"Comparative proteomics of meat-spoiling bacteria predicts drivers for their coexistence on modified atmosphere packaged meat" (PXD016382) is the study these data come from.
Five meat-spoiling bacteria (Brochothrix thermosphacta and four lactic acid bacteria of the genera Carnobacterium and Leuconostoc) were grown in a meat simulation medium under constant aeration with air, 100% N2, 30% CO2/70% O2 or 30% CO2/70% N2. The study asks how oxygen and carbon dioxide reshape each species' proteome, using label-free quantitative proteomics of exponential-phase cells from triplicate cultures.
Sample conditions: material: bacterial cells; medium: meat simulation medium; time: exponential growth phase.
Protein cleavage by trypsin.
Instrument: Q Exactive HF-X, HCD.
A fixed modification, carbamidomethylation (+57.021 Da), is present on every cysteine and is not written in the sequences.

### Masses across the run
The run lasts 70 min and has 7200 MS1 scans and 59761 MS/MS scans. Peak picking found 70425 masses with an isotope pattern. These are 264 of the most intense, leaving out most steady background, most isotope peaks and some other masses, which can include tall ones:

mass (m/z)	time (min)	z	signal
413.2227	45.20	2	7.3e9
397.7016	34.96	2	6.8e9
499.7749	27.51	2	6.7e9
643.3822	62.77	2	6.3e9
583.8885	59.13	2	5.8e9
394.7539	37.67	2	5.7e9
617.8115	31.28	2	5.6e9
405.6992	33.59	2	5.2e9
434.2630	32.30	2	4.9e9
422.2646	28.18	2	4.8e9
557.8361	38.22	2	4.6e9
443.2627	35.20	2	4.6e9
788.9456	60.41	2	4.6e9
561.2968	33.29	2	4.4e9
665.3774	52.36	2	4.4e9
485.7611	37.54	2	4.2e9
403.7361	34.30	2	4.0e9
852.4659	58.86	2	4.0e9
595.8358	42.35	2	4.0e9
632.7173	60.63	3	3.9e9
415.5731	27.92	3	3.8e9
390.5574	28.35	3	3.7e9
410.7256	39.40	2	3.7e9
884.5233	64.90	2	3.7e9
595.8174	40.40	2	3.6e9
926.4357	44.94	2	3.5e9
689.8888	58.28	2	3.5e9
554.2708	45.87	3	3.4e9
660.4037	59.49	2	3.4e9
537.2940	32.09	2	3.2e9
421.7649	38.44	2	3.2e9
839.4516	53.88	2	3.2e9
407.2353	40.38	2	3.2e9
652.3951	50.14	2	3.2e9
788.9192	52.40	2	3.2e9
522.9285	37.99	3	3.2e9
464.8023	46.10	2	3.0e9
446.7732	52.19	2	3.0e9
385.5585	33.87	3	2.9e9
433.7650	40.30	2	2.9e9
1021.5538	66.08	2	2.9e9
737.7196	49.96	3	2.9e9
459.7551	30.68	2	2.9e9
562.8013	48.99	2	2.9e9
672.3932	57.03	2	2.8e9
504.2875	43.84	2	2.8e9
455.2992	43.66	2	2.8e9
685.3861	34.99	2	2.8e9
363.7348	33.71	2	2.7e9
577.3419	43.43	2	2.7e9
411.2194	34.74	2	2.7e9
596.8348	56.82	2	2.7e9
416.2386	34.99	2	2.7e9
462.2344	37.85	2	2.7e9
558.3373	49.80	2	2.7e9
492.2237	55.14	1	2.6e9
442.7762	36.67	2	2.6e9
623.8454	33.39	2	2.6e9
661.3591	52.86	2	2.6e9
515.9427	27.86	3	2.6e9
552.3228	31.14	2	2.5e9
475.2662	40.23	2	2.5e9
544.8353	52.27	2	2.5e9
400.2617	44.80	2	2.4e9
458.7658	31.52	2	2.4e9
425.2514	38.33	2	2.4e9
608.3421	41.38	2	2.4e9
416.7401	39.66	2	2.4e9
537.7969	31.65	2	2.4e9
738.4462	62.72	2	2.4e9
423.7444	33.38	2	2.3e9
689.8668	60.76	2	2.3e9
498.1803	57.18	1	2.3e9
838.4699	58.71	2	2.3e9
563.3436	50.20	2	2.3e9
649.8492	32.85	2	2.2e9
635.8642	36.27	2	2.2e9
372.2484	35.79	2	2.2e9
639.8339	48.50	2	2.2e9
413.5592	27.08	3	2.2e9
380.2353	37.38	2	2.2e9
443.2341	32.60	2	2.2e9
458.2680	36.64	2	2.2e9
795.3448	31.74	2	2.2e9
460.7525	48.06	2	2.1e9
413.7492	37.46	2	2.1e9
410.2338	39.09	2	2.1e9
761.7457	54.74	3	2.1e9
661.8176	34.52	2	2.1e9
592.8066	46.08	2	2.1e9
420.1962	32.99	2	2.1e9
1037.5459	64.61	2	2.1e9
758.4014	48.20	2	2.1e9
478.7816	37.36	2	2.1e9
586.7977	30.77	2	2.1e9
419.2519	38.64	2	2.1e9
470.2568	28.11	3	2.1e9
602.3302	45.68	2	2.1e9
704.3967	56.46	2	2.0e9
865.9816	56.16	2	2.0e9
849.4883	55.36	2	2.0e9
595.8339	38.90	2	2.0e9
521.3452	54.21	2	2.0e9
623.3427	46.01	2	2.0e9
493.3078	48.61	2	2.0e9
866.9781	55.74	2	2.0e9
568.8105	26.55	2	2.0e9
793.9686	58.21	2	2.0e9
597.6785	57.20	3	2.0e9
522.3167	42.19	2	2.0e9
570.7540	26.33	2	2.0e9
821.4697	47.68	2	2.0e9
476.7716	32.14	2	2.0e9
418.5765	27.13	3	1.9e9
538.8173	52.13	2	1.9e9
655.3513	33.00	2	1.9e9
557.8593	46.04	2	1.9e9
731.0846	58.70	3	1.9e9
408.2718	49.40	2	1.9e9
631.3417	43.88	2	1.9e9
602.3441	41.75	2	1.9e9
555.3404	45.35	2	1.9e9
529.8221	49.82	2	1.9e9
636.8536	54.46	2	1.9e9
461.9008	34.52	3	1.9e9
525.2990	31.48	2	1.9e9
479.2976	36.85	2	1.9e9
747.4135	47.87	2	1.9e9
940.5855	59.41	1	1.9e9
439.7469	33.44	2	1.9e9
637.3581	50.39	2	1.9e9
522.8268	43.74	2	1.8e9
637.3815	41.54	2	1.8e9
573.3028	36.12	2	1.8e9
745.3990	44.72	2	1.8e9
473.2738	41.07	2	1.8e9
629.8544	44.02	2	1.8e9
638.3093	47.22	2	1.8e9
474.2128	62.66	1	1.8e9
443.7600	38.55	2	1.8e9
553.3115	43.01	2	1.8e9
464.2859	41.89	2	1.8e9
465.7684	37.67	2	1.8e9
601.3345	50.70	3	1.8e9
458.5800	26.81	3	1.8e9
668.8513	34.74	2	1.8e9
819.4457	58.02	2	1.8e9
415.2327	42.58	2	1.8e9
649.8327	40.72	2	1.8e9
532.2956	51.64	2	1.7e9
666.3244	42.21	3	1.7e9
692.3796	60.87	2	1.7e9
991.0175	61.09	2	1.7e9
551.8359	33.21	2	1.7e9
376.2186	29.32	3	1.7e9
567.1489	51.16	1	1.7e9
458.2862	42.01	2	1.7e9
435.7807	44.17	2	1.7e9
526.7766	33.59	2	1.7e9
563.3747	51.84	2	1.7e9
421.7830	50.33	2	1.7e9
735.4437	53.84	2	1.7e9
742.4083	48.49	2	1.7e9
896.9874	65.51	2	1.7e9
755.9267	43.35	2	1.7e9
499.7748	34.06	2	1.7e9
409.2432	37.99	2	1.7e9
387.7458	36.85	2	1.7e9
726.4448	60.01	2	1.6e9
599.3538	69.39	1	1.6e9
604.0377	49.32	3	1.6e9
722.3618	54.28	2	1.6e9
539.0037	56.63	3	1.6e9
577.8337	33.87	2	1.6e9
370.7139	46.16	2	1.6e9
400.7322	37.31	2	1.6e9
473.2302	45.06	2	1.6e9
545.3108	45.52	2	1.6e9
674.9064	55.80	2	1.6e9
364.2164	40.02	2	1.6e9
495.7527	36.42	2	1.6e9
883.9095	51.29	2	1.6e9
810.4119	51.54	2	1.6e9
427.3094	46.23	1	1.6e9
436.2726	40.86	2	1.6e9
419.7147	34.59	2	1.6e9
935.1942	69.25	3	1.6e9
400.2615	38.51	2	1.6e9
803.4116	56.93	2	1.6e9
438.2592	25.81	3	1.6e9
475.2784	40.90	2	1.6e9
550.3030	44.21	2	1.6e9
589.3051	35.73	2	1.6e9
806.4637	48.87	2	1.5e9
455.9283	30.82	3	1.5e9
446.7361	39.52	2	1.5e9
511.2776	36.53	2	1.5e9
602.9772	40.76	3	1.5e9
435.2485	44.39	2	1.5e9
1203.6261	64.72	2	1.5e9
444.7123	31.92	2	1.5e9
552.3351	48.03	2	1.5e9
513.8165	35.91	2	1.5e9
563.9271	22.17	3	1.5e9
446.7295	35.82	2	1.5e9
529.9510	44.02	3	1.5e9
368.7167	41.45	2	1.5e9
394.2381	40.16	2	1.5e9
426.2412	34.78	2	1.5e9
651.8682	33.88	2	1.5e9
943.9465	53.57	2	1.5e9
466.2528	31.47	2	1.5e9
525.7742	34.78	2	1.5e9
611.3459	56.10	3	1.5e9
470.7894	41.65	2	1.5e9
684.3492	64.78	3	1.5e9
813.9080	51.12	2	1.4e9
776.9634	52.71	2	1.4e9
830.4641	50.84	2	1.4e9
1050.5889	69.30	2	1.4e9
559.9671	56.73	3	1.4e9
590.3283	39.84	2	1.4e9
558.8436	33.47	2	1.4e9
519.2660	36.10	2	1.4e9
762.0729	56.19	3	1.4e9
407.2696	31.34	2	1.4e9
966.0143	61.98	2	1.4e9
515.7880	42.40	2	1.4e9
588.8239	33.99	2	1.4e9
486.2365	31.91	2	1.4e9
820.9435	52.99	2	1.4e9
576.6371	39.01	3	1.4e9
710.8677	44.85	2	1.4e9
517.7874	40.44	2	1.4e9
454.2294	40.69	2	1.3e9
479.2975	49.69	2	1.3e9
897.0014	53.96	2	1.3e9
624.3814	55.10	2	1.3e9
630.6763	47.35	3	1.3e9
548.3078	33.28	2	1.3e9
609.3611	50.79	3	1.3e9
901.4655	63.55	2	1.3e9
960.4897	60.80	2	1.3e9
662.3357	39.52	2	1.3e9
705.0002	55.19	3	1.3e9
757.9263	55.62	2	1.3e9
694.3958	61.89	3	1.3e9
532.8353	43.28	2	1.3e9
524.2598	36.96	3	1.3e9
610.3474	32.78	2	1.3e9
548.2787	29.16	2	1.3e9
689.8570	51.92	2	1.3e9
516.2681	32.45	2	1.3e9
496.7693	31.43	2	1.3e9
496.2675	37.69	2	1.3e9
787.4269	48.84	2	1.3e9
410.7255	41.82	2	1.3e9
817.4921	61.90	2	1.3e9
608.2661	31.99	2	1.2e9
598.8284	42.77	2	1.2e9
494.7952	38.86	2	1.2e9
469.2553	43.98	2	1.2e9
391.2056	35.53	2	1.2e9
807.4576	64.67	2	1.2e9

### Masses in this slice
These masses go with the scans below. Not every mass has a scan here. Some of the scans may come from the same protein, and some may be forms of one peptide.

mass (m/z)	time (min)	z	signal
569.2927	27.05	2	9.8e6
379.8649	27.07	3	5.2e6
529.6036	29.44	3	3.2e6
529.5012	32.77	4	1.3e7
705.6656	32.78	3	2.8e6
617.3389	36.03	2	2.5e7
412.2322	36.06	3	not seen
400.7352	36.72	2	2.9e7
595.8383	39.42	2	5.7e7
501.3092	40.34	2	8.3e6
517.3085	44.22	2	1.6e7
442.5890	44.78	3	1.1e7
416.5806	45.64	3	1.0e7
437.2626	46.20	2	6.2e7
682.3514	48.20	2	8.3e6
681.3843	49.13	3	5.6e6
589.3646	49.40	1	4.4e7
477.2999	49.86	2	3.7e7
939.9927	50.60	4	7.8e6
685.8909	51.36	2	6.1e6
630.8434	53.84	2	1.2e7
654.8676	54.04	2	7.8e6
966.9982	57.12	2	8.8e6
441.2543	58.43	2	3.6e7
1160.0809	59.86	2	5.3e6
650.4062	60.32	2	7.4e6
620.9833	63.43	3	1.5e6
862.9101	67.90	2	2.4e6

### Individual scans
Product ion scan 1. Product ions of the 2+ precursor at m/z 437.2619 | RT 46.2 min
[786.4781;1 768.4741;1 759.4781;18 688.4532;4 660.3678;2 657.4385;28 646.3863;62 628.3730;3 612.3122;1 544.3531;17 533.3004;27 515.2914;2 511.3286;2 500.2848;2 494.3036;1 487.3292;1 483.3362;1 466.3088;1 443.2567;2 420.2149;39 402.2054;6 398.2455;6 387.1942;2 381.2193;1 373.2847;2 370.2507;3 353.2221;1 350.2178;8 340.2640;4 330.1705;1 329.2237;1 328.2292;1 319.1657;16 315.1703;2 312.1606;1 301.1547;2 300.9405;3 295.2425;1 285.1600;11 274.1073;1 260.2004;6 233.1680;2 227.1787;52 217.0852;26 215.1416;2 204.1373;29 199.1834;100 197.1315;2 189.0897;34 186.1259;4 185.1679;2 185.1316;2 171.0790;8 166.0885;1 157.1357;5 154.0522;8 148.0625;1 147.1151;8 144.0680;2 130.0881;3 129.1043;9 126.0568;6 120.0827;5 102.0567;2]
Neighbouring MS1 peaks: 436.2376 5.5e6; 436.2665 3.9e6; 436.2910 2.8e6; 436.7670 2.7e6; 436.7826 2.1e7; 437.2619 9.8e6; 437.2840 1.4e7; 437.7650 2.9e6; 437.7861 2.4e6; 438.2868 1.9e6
Peak assignments: 147.1151 -> y1; 260.2004 -> y2; 373.2847 -> y3; 487.3292 -> y4; 544.3531 -> y5; 657.4385 -> y6; 329.2237 -> y6++; 786.4781 -> y7; 217.0852 -> b2; 330.1705 -> b3; 387.1942 -> b4; 129.1043 -> y1-H2O; 130.0881 -> y1-NH3; 768.4741 -> y7-H2O; 312.1606 -> b3-H2O; 189.0897 -> a2; 285.1600 -> int. LGN; 398.2455 -> int. LGNL; 102.0567 -> imm(E)
Matches:
1) SELGNLLK [0.99]
Protein: Cell shape determination factor (BTBSAS_30149, A0A2X0QLB5)
Looks chimeric with: LLLITDGK (2+, m/z 436.78): 204.1373 -> y2; 227.1787 -> b2; 319.1657 -> y3; 340.2640 -> b3; 420.2149 -> y4; 533.3004 -> y5; 646.3863 -> y6

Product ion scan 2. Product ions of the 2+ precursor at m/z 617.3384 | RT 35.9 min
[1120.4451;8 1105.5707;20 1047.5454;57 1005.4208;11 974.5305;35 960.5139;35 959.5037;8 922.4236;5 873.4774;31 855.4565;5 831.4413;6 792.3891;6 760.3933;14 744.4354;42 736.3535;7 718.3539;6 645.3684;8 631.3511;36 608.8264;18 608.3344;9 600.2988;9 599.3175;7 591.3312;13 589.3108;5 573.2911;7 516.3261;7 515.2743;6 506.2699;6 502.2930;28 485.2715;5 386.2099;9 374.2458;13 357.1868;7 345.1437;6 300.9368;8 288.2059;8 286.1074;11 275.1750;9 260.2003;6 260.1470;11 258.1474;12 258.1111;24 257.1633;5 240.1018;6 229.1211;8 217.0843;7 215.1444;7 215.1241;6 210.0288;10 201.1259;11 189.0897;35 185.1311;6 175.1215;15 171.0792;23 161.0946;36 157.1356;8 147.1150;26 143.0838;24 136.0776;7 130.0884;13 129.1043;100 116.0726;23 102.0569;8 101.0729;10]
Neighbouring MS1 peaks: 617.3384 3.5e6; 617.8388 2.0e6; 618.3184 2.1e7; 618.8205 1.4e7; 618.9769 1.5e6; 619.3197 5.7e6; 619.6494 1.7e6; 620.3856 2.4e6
Peak assignments: 147.1150 -> y1; 275.1750 -> y2; 516.3261 -> y4; 645.3684 -> y5; 760.3933 -> y6; 873.4774 -> y7; 974.5305 -> y8; 1105.5707 -> y9; 260.1470 -> b2; 589.3108 -> b5; 718.3539 -> b6; 831.4413 -> b7; 959.5037 -> b8; 129.1043 -> y1-H2O; 130.0884 -> y1-NH3; 257.1633 -> y2-H2O; 258.1474 -> y2-NH3; 386.2099 -> y3-NH3; 608.3344 -> precursor-H2O++; 608.8264 -> precursor-NH3++; 101.0729 -> imm(Q); 102.0569 -> imm(E)
Matches:
1) KMTLDELQQK [0.99]
Protein: Cell shape determination factor (BTBSAS_30149, A0A2X0QLB5)

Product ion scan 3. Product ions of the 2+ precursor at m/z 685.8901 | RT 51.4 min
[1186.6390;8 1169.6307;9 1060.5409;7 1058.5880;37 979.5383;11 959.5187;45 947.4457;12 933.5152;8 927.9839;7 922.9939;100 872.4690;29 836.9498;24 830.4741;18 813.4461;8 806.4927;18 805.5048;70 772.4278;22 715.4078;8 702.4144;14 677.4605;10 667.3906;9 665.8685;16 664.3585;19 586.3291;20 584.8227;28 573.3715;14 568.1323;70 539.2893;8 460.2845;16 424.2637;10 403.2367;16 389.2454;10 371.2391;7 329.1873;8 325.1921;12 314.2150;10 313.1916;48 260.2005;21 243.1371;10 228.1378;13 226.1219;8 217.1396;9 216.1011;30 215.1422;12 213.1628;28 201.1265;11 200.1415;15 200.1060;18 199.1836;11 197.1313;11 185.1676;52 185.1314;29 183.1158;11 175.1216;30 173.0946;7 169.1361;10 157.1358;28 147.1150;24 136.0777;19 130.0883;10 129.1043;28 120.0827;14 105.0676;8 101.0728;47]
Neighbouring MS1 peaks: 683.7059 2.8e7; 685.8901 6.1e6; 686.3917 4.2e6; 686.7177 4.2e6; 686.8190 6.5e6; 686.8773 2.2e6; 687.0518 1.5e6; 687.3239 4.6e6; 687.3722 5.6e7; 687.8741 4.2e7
Peak assignments: 147.1150 -> y1; 260.2005 -> y2; 389.2454 -> y3; 460.2845 -> y4; 573.3715 -> y5; 702.4144 -> y6; 830.4741 -> y7; 959.5187 -> y8; 1058.5880 -> y9; 1186.6390 -> y10; 185.1314 -> b2; 313.1916 -> b3; 129.1043 -> y1-H2O; 130.0883 -> y1-NH3; 813.4461 -> y7-NH3; 1169.6307 -> y10-NH3; 584.8227 -> y10-H2O++; 157.1358 -> a2; 101.0728 -> imm(Q)
Matches:
1) LAQVEQELAELK [0.99]
Protein: DUF2339 domain-containing protein (CNY62_11200, A0A1D2LCT5)

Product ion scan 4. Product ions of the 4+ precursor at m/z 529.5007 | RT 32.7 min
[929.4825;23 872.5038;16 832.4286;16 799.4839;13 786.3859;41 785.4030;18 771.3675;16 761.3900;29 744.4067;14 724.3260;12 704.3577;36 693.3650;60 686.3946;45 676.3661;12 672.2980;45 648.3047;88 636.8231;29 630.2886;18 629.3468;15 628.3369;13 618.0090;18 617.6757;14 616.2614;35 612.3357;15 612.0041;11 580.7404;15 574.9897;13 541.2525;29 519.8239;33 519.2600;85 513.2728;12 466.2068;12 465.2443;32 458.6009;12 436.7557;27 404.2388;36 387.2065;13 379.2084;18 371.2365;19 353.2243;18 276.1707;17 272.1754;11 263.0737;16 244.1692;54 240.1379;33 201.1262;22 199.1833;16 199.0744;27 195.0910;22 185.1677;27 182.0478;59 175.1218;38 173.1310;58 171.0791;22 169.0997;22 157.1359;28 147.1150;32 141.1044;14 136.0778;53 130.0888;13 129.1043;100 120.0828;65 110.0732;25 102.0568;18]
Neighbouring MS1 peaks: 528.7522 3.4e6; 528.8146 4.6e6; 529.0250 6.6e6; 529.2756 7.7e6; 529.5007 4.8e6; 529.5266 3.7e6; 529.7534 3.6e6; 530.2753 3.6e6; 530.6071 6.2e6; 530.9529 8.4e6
Peak assignments: 175.1218 -> y1; 541.2525 -> y4; 672.2980 -> y5; 771.3675 -> y6; 466.2068 -> y7++; 580.7404 -> y9++; 616.2614 -> y10++; 785.4030 -> b7; 185.1677 -> a2; 110.0732 -> imm(H); 136.0778 -> imm(Y)
Matches:
1) VLGHQSYVANDCVMHNDR [0.90]
Protein: DNA mismatch repair protein MutS (mutS, A0A1D2LYB1)

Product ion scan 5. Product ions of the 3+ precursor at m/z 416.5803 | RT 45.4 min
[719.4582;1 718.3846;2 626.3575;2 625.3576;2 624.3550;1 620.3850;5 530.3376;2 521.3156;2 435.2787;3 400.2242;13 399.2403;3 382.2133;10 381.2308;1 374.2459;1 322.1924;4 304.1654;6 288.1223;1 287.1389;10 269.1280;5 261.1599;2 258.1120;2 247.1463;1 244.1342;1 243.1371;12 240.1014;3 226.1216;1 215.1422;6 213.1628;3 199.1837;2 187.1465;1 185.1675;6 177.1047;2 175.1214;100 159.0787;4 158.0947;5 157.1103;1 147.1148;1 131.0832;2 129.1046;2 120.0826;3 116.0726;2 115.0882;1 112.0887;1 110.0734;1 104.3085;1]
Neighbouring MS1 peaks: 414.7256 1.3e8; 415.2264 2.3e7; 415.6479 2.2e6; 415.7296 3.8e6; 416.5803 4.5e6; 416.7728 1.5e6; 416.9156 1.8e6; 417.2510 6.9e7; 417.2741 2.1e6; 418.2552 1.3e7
Peak assignments: 175.1214 -> y1; 304.1654 -> y2; 530.3376 -> y4; 322.1924 -> b3; 435.2787 -> b4; 157.1103 -> y1-H2O; 158.0947 -> y1-NH3; 287.1389 -> y2-NH3; 399.2403 -> y3-H2O; 400.2242 -> y3-NH3; 215.1422 -> int. IE-CO; 243.1371 -> int. IE; 110.0734 -> imm(H); 112.0887 -> imm(R-NH3)
Matches:
1) LAHLPDALIER [0.98]
Protein: DNA mismatch repair protein MutS (mutS, A0A1D2LYB1)

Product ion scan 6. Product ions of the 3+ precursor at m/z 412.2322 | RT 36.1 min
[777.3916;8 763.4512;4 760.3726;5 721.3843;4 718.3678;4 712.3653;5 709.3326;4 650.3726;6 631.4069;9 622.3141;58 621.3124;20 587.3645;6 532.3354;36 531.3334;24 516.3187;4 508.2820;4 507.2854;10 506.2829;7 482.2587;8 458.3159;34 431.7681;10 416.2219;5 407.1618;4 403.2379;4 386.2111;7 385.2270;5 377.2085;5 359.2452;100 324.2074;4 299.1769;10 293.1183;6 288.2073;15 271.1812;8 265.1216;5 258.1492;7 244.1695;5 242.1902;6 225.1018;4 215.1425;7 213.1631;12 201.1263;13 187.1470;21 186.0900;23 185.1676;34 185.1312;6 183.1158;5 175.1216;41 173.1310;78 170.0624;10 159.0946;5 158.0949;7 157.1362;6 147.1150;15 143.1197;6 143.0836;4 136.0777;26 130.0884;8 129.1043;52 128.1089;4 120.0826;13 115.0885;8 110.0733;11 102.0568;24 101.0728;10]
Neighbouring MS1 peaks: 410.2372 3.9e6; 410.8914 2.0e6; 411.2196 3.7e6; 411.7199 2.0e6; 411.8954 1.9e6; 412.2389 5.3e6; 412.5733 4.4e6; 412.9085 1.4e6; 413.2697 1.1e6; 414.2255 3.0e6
Peak assignments: 147.1150 -> y1; 403.2379 -> y3; 516.3187 -> y4; 760.3726 -> y6; 416.2219 -> b7++; 129.1043 -> y1-H2O; 130.0884 -> y1-NH3; 258.1492 -> y2-NH3; 386.2111 -> y3-NH3; 101.0728 -> imm(Q); 102.0568 -> imm(E)
Matches:
1) KMTLDELQQK via the M+1 peak [0.45]
2) KKAAEM[+15.9949]GVDIR via the M+1 peak [0.05]
Another sequence also explains some of the peaks.
Protein: Cell shape determination factor (BTBSAS_30149, A0A2X0QLB5), if the peptide is right

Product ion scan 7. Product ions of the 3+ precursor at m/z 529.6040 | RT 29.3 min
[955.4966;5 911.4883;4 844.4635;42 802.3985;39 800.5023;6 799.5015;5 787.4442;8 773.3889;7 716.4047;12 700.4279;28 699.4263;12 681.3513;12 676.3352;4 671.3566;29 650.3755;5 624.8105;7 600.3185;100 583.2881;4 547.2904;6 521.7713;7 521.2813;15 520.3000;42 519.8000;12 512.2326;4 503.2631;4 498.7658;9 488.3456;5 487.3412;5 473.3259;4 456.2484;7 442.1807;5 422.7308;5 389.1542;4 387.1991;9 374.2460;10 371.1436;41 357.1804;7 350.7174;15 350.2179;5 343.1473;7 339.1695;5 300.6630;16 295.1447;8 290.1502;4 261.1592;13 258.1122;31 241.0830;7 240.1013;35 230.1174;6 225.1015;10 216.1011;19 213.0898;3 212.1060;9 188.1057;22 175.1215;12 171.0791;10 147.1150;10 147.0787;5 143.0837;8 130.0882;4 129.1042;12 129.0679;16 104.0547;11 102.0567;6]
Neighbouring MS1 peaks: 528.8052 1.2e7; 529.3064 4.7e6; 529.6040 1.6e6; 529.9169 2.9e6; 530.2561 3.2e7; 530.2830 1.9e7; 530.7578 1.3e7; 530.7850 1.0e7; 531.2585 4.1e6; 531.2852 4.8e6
Peak assignments: none made
Matches: no confident match

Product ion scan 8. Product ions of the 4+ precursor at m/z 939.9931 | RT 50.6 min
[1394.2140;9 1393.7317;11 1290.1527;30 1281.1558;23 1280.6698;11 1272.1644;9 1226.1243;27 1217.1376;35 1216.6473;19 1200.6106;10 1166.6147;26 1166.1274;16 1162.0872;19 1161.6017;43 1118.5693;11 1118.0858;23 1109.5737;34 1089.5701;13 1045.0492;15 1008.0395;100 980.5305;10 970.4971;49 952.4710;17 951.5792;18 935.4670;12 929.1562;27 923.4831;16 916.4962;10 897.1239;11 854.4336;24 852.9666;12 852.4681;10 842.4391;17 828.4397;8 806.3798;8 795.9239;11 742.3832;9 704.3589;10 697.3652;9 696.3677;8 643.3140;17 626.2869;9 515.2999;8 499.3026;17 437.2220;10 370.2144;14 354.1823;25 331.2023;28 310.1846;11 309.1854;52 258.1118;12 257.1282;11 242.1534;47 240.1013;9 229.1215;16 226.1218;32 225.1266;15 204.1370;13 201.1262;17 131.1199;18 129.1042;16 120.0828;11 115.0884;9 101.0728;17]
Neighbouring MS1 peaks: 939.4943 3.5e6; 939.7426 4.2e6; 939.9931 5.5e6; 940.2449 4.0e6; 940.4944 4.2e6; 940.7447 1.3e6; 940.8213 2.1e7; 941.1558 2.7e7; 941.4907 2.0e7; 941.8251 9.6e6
Peak assignments: 331.2023 -> y3; 951.5792 -> y9; 795.9239 -> y14++; 852.4681 -> y15++; 916.4962 -> y16++; 980.5305 -> y17++; 1045.0492 -> y18++; 1109.5737 -> y19++; 1216.6473 -> y21++; 1280.6698 -> y22++; 929.1562 -> y24+++; 229.1215 -> b2; 842.4391 -> b7; 970.4971 -> b8; 1118.5693 -> b28+++; 129.1042 -> y1-H2O; 1272.1644 -> y22-NH3++; 310.1846 -> b3-H2O; 696.3677 -> b6-H2O; 704.3589 -> b12-NH3++; 201.1262 -> a2; 354.1823 -> int. QQP; 370.2144 -> int. QQL; 697.3652 -> int. PQQTLE; 101.0728 -> imm(Q); 120.0828 -> imm(F); 852.9666 -> y15++ iso1
Matches:
1) EVVKEEQQPQQTLEEQQLSFFEEPVKQPAPSK via the M+2 peak [0.85]
Protein: DNA mismatch repair protein MutS (mutS, A0A1D2LYB1)

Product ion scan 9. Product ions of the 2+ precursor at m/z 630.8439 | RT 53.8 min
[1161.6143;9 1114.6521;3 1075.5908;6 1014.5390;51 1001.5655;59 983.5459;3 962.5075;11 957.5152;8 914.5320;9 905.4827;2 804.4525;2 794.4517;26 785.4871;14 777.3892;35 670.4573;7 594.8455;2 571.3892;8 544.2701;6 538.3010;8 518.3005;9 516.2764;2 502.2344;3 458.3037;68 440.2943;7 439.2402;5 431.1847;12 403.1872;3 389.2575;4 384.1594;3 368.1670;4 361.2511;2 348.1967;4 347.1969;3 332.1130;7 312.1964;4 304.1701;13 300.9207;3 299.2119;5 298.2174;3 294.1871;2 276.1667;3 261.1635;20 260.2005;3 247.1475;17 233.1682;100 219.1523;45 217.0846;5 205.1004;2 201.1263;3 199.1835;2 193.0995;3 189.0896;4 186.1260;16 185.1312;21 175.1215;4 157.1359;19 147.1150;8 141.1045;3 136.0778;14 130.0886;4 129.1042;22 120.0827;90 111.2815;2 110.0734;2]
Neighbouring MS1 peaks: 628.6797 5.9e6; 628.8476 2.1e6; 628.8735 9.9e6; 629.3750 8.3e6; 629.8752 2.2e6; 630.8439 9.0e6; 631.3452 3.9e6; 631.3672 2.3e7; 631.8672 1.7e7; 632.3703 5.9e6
Peak assignments: 175.1215 -> y1; 389.2575 -> y3; 518.3005 -> y4; 794.4517 -> y6; 957.5152 -> y7; 1014.5390 -> y8; 1161.6143 -> y9; 247.1475 -> b2; 304.1701 -> b3; 219.1523 -> a2; 368.1670 -> int. FGY; 384.1594 -> int. GYY; 120.0827 -> imm(F); 136.0778 -> imm(Y)
Matches:
1) VFGYYIEITR [0.99]
Protein: DNA mismatch repair protein MutS (mutS, A0A1D2LYB1)

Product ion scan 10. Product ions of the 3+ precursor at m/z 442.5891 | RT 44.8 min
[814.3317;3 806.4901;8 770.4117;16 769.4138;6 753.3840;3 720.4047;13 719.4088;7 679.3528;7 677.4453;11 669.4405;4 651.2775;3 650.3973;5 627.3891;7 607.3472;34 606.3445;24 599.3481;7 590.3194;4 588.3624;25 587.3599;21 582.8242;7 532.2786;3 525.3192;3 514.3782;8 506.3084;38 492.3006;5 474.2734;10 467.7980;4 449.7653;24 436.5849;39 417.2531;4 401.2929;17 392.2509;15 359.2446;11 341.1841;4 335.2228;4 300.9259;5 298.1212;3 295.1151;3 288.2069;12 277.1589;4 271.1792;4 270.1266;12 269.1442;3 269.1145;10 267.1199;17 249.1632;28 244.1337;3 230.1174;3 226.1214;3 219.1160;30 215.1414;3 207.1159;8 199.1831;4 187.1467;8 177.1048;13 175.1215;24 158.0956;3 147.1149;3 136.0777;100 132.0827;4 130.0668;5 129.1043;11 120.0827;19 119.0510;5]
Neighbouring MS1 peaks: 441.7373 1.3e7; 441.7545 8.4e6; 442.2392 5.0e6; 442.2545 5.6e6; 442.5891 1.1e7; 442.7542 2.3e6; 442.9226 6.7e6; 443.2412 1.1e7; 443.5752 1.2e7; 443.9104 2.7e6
Peak assignments: 175.1215 -> y1; 417.2531 -> y3; 627.3891 -> y5; 392.2509 -> y6++; 449.7653 -> y7++; 506.3084 -> y8++; 599.3481 -> y9++; 158.0956 -> y1-NH3; 298.1212 -> b2-NH3; 341.1841 -> b5-H2O++; 436.5849 -> precursor-H2O+++
Matches:
1) QWLDRPLIER [0.95]
2) QWLDRPLEIR [0.05]
These differ by one swap of neighbours.
Protein: DNA mismatch repair protein MutS (mutS, A0A1D2LYB1)
Looks chimeric with: YDDKEYLILR (3+, m/z 443.24): 288.2069 -> y2; 401.2929 -> y3; 514.3782 -> y4; 677.4453 -> y5; 806.4901 -> y6; 814.3317 -> b6

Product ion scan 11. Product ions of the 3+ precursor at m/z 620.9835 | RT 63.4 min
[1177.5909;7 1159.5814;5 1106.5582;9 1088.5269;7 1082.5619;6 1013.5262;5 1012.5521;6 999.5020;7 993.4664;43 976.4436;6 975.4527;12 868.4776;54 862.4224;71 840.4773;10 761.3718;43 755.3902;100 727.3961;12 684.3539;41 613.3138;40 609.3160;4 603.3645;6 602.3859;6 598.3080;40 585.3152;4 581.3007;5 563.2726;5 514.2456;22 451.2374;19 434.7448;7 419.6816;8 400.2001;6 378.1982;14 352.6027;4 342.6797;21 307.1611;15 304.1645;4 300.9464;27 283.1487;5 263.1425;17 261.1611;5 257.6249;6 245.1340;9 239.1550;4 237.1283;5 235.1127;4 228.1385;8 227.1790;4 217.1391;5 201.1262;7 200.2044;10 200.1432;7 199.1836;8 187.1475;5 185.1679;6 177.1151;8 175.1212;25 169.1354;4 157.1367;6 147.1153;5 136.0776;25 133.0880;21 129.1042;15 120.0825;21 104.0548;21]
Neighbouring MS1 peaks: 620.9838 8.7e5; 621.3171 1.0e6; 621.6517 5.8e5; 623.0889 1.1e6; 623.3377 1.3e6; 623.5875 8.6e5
Peak assignments: 175.1212 -> y1; 304.1645 -> y2; 451.2374 -> y3; 598.3080 -> y4; 761.3718 -> y5; 862.4224 -> y6; 993.4664 -> y7; 1106.5582 -> y8; 1177.5909 -> y9; 400.2001 -> b3; 514.2456 -> b4; 257.6249 -> b4++; 613.3138 -> b5; 307.1611 -> b5++; 684.3539 -> b6; 342.6797 -> b6++; 755.3902 -> b7; 378.1982 -> b7++; 868.4776 -> b8; 434.7448 -> b8++; 975.4527 -> y7-H2O; 976.4436 -> y7-NH3; 1159.5814 -> y9-H2O; 1082.5619 -> b10-H2O; 585.3152 -> a5; 727.3961 -> a7; 840.4773 -> a8; 217.1391 -> int. LM-CO; 245.1340 -> int. LM; 104.0548 -> imm(M); 120.0825 -> imm(F); 136.0776 -> imm(Y)
Matches:
1) RQDNVAALMTYFFER [0.99]
Protein: DNA mismatch repair protein MutS (mutS, A0A1D2LYB1)

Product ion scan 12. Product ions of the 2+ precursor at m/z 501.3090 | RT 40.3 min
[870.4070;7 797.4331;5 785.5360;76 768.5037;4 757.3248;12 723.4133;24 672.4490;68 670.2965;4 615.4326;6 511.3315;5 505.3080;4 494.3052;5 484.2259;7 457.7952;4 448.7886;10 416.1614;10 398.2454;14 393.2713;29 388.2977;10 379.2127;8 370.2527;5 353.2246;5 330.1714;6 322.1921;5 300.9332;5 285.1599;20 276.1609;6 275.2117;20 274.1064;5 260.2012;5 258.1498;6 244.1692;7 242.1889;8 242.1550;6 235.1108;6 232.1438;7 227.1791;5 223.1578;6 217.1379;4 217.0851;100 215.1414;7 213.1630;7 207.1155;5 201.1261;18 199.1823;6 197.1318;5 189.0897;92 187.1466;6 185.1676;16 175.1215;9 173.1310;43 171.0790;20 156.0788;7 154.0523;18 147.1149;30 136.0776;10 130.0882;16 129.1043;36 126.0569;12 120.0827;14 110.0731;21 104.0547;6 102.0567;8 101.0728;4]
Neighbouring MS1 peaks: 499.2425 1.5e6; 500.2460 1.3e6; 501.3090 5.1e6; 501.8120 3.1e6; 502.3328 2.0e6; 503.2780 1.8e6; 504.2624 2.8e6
Compared with scan 1, this peptide measures about 128.09 Da heavier. Shared peaks include that scan's b2, b3 and y1. Moved by the same mass, divided by the ion's charge: scan 1's y2 to 388.2977 (y3 here), y4 to 615.4326 (y5 here), y5 to 672.4490 (y6 here), y6 to 785.5360 (y7 here), y6++ to 393.2713 (y7++ here).
Peak assignments: 147.1149 -> y1; 275.2117 -> y2; 388.2977 -> y3; 615.4326 -> y5; 672.4490 -> y6; 785.5360 -> y7; 393.2713 -> y7++; 457.7952 -> y8++; 217.0851 -> b2; 330.1714 -> b3; 129.1043 -> y1-H2O; 130.0882 -> y1-NH3; 768.5037 -> y7-NH3; 448.7886 -> y8-H2O++; 189.0897 -> a2; 199.1823 -> int. LL-CO; 227.1791 -> int. LL; 242.1889 -> int. LK; 285.1599 -> int. LGN; 398.2454 -> int. LGNL; 102.0567 -> imm(E)
Matches:
1) SELGNLLKK [0.99]
Protein: Cell shape determination factor (BTBSAS_30149, A0A2X0QLB5)

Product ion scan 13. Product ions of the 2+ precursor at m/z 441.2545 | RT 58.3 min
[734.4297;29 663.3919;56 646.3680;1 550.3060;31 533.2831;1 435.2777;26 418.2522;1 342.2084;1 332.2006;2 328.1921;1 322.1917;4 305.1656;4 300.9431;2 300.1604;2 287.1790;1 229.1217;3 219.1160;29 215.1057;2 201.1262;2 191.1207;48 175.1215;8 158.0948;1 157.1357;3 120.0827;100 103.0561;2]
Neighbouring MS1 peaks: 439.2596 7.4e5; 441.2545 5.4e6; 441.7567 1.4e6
Peak assignments: none made
Matches: no confident match

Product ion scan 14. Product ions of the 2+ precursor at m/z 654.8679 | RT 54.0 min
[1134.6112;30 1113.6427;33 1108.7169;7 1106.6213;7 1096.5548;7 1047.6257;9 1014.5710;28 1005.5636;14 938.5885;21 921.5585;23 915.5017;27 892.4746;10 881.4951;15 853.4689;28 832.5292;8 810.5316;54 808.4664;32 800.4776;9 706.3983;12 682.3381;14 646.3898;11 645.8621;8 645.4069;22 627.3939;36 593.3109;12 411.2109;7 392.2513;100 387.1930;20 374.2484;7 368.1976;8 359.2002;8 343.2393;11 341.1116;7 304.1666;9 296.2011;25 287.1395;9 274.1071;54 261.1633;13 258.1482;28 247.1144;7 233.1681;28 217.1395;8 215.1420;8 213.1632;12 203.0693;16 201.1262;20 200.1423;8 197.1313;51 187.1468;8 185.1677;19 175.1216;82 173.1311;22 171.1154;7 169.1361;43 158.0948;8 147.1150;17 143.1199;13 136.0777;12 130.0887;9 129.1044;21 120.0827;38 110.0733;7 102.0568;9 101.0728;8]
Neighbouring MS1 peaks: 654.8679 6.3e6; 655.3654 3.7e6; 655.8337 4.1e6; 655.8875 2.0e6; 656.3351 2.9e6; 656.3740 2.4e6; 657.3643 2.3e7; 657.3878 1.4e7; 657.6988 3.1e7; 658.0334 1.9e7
Relative to scan 10, the neutral mass is about 17.02 Da lighter. Shared peaks include that scan's y1, y5 and y6++.
Peak assignments: 175.1216 -> y1; 304.1666 -> y2; 627.3939 -> y5; 392.2513 -> y6++; 411.2109 -> b3; 682.3381 -> b5; 892.4746 -> b7; 1005.5636 -> b8; 1134.6112 -> b9; 158.0948 -> y1-NH3; 287.1395 -> y2-NH3; 881.4951 -> y7-NH3; 1106.6213 -> a9; 645.8621 -> precursor-H2O++; 101.0728 -> imm(Q); 102.0568 -> imm(E)
Matches:
1) [-17.0265]-QWLDRPLIER [0.98]
Protein: DNA mismatch repair protein MutS (mutS, A0A1D2LYB1)
Looks chimeric with: SDALLYGTLNIK (2+, m/z 654.37): 147.1150 -> y1; 203.0693 -> b2; 274.1071 -> b3; 374.2484 -> y3; 387.1930 -> b4; 645.4069 -> y6; 808.4664 -> y7; 921.5585 -> y8

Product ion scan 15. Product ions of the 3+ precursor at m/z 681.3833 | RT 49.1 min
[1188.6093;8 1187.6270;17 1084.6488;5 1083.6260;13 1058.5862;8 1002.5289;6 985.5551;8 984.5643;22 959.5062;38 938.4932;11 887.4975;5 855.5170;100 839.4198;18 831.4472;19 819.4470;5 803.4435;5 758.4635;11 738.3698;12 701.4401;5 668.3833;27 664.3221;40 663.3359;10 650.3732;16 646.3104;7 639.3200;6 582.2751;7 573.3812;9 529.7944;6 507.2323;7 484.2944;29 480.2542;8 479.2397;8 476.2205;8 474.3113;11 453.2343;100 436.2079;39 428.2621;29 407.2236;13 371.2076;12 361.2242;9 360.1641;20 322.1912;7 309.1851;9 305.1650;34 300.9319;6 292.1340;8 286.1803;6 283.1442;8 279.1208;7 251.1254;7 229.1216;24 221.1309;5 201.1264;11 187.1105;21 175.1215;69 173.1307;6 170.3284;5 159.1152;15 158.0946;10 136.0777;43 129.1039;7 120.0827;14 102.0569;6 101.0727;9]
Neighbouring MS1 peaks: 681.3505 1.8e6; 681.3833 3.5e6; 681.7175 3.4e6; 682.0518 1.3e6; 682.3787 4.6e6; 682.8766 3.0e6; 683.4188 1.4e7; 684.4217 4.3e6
Peak assignments: none made
Matches: unknown

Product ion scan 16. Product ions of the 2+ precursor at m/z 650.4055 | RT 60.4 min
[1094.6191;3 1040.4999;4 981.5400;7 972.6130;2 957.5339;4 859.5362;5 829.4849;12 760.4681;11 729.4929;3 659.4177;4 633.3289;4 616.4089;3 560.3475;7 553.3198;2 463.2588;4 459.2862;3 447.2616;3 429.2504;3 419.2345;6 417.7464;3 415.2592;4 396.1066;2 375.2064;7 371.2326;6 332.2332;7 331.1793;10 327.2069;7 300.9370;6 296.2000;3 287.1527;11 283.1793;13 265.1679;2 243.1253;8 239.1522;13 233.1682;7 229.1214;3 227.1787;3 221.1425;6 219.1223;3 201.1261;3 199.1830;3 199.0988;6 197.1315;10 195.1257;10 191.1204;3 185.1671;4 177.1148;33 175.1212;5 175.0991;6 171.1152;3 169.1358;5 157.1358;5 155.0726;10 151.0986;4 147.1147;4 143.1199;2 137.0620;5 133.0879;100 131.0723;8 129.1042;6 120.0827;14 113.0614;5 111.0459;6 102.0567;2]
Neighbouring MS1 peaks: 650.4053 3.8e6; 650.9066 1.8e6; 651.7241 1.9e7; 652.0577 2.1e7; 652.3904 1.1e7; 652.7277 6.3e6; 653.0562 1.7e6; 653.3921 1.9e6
Peak assignments: none made
Matches: no confident match

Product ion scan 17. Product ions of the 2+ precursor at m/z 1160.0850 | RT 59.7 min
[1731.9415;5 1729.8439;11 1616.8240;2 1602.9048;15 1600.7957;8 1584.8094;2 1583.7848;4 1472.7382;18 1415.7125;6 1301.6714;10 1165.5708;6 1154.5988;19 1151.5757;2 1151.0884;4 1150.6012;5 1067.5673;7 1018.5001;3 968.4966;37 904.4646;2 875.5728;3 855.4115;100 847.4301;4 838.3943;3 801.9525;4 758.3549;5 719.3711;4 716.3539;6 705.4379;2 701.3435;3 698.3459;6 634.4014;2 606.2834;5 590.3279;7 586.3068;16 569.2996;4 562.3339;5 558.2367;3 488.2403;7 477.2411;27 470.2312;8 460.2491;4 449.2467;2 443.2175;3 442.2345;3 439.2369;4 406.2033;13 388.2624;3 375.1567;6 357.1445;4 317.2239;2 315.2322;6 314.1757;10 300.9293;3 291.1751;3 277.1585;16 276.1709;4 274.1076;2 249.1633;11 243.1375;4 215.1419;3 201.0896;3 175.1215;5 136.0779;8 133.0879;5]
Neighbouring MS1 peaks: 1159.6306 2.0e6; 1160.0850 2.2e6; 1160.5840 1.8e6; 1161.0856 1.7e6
Peak assignments: 175.1215 -> y1; 276.1709 -> y2; 439.2369 -> y3; 586.3068 -> y4; 758.3549 -> y6; 855.4115 -> y7; 968.4966 -> y8; 1067.5673 -> y9; 1154.5988 -> y10; 1301.6714 -> y11; 1415.7125 -> y12; 1472.7382 -> y13; 1600.7957 -> y14; 1729.8439 -> y15; 277.1585 -> b2; 406.2033 -> b3; 477.2411 -> b4; 590.3279 -> b5; 719.3711 -> b6; 847.4301 -> b7; 1018.5001 -> b9; 1165.5708 -> b10; 1583.7848 -> y14-NH3; 249.1633 -> a2; 449.2467 -> a4; 562.3339 -> a5; 1151.0884 -> precursor-H2O++; 1151.5757 -> precursor-NH3++; 201.0896 -> int. EA; 215.1419 -> int. LE-CO; 243.1375 -> int. LE; 314.1757 -> int. LEA; 442.2345 -> int. AIEQ; 443.2175 -> int. EAIE; 136.0779 -> imm(Y)
Matches:
1) YLEAIEQGNFSVLPGDFYTR [0.99]
Protein: Cell shape determination factor (BTBSAS_30149, A0A2X0QLB5)

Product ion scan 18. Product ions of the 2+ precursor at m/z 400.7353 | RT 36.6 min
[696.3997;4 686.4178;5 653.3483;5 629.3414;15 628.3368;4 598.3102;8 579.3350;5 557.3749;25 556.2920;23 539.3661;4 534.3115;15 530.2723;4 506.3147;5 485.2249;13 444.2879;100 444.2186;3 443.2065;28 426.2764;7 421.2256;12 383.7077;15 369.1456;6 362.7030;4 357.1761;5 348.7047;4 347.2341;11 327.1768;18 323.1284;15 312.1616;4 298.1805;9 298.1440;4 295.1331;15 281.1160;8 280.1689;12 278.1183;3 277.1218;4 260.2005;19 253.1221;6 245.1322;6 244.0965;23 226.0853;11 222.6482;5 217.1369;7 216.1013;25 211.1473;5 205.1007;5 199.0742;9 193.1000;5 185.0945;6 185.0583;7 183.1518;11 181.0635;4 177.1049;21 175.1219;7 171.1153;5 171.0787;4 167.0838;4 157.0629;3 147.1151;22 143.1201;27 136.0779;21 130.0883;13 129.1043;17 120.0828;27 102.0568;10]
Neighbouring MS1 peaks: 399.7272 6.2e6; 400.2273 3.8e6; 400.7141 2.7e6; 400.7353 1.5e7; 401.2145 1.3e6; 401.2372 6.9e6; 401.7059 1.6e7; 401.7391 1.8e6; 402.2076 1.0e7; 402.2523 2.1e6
Peak assignments: 147.1151 -> y1; 260.2005 -> y2; 347.2341 -> y3; 444.2879 -> y4; 222.6482 -> y4++; 557.3749 -> y5; 686.4178 -> y6; 244.0965 -> b2; 129.1043 -> y1-H2O; 130.0883 -> y1-NH3; 426.2764 -> y4-H2O; 539.3661 -> y5-H2O; 226.0853 -> b2-H2O; 216.1013 -> a2; 280.1689 -> int. LPS-H2O; 298.1805 -> int. LPS; 102.0568 -> imm(E)
Matches:
1) NELPSIK [0.99]
Protein: Cell shape determination factor (BTBSAS_30149, A0A2X0QLB5)

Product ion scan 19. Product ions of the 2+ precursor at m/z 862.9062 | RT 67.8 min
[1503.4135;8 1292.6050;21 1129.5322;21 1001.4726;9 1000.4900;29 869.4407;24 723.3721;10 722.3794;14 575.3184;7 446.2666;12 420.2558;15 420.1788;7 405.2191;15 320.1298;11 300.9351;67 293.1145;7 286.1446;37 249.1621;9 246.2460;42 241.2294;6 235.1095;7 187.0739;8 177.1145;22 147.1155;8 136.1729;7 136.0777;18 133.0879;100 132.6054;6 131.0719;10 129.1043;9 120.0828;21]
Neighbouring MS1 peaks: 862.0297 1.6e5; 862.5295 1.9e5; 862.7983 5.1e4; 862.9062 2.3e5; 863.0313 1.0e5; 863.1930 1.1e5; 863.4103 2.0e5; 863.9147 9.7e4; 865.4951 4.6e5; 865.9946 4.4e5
Peak assignments: 147.1155 -> y1; 446.2666 -> y4; 575.3184 -> y5; 722.3794 -> y6; 869.4407 -> y7; 1000.4900 -> y8; 1129.5322 -> y9; 1292.6050 -> y10; 286.1446 -> b3; 129.1043 -> y1-H2O; 320.1298 -> int. GDF; 120.0828 -> imm(F); 136.0777 -> imm(Y)
Matches:
1) LGDFYEMFFEDALK [0.90]
Protein: DNA mismatch repair protein MutS (mutS, A0A1D2LYB1)

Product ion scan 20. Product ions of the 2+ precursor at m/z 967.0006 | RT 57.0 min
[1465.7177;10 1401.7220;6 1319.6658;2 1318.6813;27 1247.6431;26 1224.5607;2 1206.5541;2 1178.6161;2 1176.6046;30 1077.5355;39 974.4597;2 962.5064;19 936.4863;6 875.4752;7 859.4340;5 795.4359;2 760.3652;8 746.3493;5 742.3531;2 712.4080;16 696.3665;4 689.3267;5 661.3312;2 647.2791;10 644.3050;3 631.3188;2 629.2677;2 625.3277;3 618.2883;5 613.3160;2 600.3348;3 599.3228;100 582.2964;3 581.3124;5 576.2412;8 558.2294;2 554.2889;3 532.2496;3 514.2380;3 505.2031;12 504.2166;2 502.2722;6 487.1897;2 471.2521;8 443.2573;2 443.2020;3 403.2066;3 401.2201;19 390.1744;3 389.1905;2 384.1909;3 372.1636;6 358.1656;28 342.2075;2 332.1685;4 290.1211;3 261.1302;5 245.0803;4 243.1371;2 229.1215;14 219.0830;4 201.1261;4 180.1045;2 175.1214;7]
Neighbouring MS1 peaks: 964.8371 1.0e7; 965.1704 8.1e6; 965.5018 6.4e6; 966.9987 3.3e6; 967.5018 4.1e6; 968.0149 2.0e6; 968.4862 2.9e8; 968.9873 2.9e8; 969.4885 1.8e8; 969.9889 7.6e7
Peak assignments: 175.1214 -> y1; 229.1215 -> b2; 342.2075 -> b3; 631.3188 -> b6; 746.3493 -> b7; 613.3160 -> b6-H2O; 201.1261 -> a2
Matches:
1) EVIMASDTDEALLEQLR [0.90]
Protein: DNA mismatch repair protein MutS (mutS, A0A1D2LYB1)

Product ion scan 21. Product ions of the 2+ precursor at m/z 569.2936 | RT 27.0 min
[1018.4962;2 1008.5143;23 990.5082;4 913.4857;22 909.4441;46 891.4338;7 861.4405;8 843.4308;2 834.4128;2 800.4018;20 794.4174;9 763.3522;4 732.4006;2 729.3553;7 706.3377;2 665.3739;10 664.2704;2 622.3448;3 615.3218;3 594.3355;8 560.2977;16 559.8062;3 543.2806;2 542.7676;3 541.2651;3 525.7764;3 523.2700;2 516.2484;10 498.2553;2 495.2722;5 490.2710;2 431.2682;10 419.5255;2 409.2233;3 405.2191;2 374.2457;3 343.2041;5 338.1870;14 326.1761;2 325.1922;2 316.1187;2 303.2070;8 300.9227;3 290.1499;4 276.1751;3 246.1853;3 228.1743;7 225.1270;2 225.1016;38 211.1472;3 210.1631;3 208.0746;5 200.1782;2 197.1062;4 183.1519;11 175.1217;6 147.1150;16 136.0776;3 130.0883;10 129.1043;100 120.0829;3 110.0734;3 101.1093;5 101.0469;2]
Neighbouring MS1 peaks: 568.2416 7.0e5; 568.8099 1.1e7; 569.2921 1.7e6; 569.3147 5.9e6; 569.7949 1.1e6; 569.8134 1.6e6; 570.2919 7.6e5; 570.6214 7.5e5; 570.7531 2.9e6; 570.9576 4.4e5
Peak assignments: 175.1217 -> y1; 290.1499 -> y2; 516.2484 -> y4; 615.3218 -> y5; 800.4018 -> y7; 913.4857 -> y8; 525.7764 -> y9++; 225.1016 -> b2; 338.1870 -> b3; 409.2233 -> b4; 523.2700 -> b5; 622.3448 -> b6; 197.1062 -> a2; 495.2722 -> a5; 326.1761 -> int. VPE; 110.0734 -> imm(H)
Matches:
1) SHLANVPEDR [0.99]
Protein: DNA mismatch repair protein MutS (mutS, A0A1D2LYB1)
Looks chimeric with: KVDEAYGAGVK (2+, m/z 568.81): 147.1150 -> y1; 228.1743 -> b2; 246.1853 -> y2; 303.2070 -> y3; 343.2041 -> b3; 374.2457 -> y4; 431.2682 -> y5; 543.2806 -> b5; 594.3355 -> y6; 665.3739 -> y7; 794.4174 -> y8; 834.4128 -> b8; 891.4338 -> b9; 909.4441 -> y9; 990.5082 -> b10; 1008.5143 -> y10

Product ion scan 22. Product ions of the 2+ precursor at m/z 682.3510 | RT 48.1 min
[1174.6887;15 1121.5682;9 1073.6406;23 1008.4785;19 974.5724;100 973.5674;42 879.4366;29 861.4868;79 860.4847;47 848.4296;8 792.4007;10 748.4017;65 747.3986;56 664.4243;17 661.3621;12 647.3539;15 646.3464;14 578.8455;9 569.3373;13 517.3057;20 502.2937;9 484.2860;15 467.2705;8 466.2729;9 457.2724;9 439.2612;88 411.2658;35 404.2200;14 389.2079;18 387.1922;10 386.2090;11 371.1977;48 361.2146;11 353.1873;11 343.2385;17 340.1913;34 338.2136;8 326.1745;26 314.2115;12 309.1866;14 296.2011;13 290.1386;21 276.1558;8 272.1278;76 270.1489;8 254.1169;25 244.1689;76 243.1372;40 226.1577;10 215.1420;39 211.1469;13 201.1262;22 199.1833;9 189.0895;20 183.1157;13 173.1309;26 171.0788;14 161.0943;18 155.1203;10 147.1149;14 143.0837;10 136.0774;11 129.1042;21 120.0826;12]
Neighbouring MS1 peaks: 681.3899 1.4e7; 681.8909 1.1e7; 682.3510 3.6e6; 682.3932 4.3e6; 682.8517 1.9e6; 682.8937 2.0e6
Peak assignments: 147.1149 -> y1; 661.3621 -> y6; 792.4007 -> y7; 879.4366 -> y8; 1008.4785 -> y9; 1121.5682 -> y10; 243.1372 -> b2; 129.1042 -> y1-H2O; 338.2136 -> b3-H2O; 215.1420 -> a2
Matches:
1) ELLESMTDANLK [0.90]
Protein: DNA mismatch repair protein MutS (mutS, A0A1D2LYB1)
Looks chimeric with: TSTVLITELQEK (2+, m/z 681.39): 189.0895 -> b2; 290.1386 -> b3; 389.2079 -> b4; 404.2200 -> y3; 502.2937 -> b5; 517.3057 -> y4; 646.3464 -> y5; 747.3986 -> y6; 860.4847 -> y7; 973.5674 -> y8

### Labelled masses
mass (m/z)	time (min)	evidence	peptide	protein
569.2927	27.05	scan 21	SHLANVPEDR	mutS
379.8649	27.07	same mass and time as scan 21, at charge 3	SHLANVPEDR	mutS
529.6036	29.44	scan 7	not assigned	-
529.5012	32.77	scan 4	VLGHQSYVANDCVMHNDR	mutS
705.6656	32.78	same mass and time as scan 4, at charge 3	VLGHQSYVANDCVMHNDR	mutS
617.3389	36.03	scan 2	KMTLDELQQK	Cell shape determination factor (A0A2X0QLB5)
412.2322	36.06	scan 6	KMTLDELQQK via the M+1 peak (only a guess)	Cell shape determination factor (A0A2X0QLB5), if the peptide is right
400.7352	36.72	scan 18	NELPSIK	Cell shape determination factor (A0A2X0QLB5)
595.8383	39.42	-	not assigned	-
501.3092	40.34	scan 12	SELGNLLKK	Cell shape determination factor (A0A2X0QLB5)
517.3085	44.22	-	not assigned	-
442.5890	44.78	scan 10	QWLDRPLIER	mutS
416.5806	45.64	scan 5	LAHLPDALIER	mutS
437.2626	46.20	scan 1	SELGNLLK	Cell shape determination factor (A0A2X0QLB5)
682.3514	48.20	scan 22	ELLESMTDANLK	mutS
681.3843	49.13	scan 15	not assigned	-
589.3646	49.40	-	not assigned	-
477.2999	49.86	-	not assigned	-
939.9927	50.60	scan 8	EVVKEEQQPQQTLEEQQLSFFEEPVKQPAPSK via the M+2 peak	mutS
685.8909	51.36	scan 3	LAQVEQELAELK	DUF2339 domain-containing protein (A0A1D2LCT5)
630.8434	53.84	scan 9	VFGYYIEITR	mutS
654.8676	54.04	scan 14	[-17.0265]-QWLDRPLIER	mutS
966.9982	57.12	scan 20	EVIMASDTDEALLEQLR	mutS
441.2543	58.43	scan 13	not assigned	-
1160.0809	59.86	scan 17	YLEAIEQGNFSVLPGDFYTR	Cell shape determination factor (A0A2X0QLB5)
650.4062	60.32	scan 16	not assigned	-
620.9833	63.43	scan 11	RQDNVAALMTYFFER	mutS
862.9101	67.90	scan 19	LGDFYEMFFEDALK	mutS

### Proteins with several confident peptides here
- Scans 1, 2, 12, 17 and 18: 5 peptides of Cell shape determination factor (BTBSAS_30149, A0A2X0QLB5). These scans cover residues 2-10, 16-25, 32-51 and 74-80 of its 290 residues. Scan 6 may belong here too.
- Scans 4, 5, 8, 9, 10, 11, 14, 19, 20, 21 and 22: 10 peptides of DNA mismatch repair protein MutS (mutS, A0A1D2LYB1). These scans cover residues 26-39, 172-188, 296-305, 311-325, 370-381, 460-479, 582-599, 770-780 and 814-845 of its 882 residues.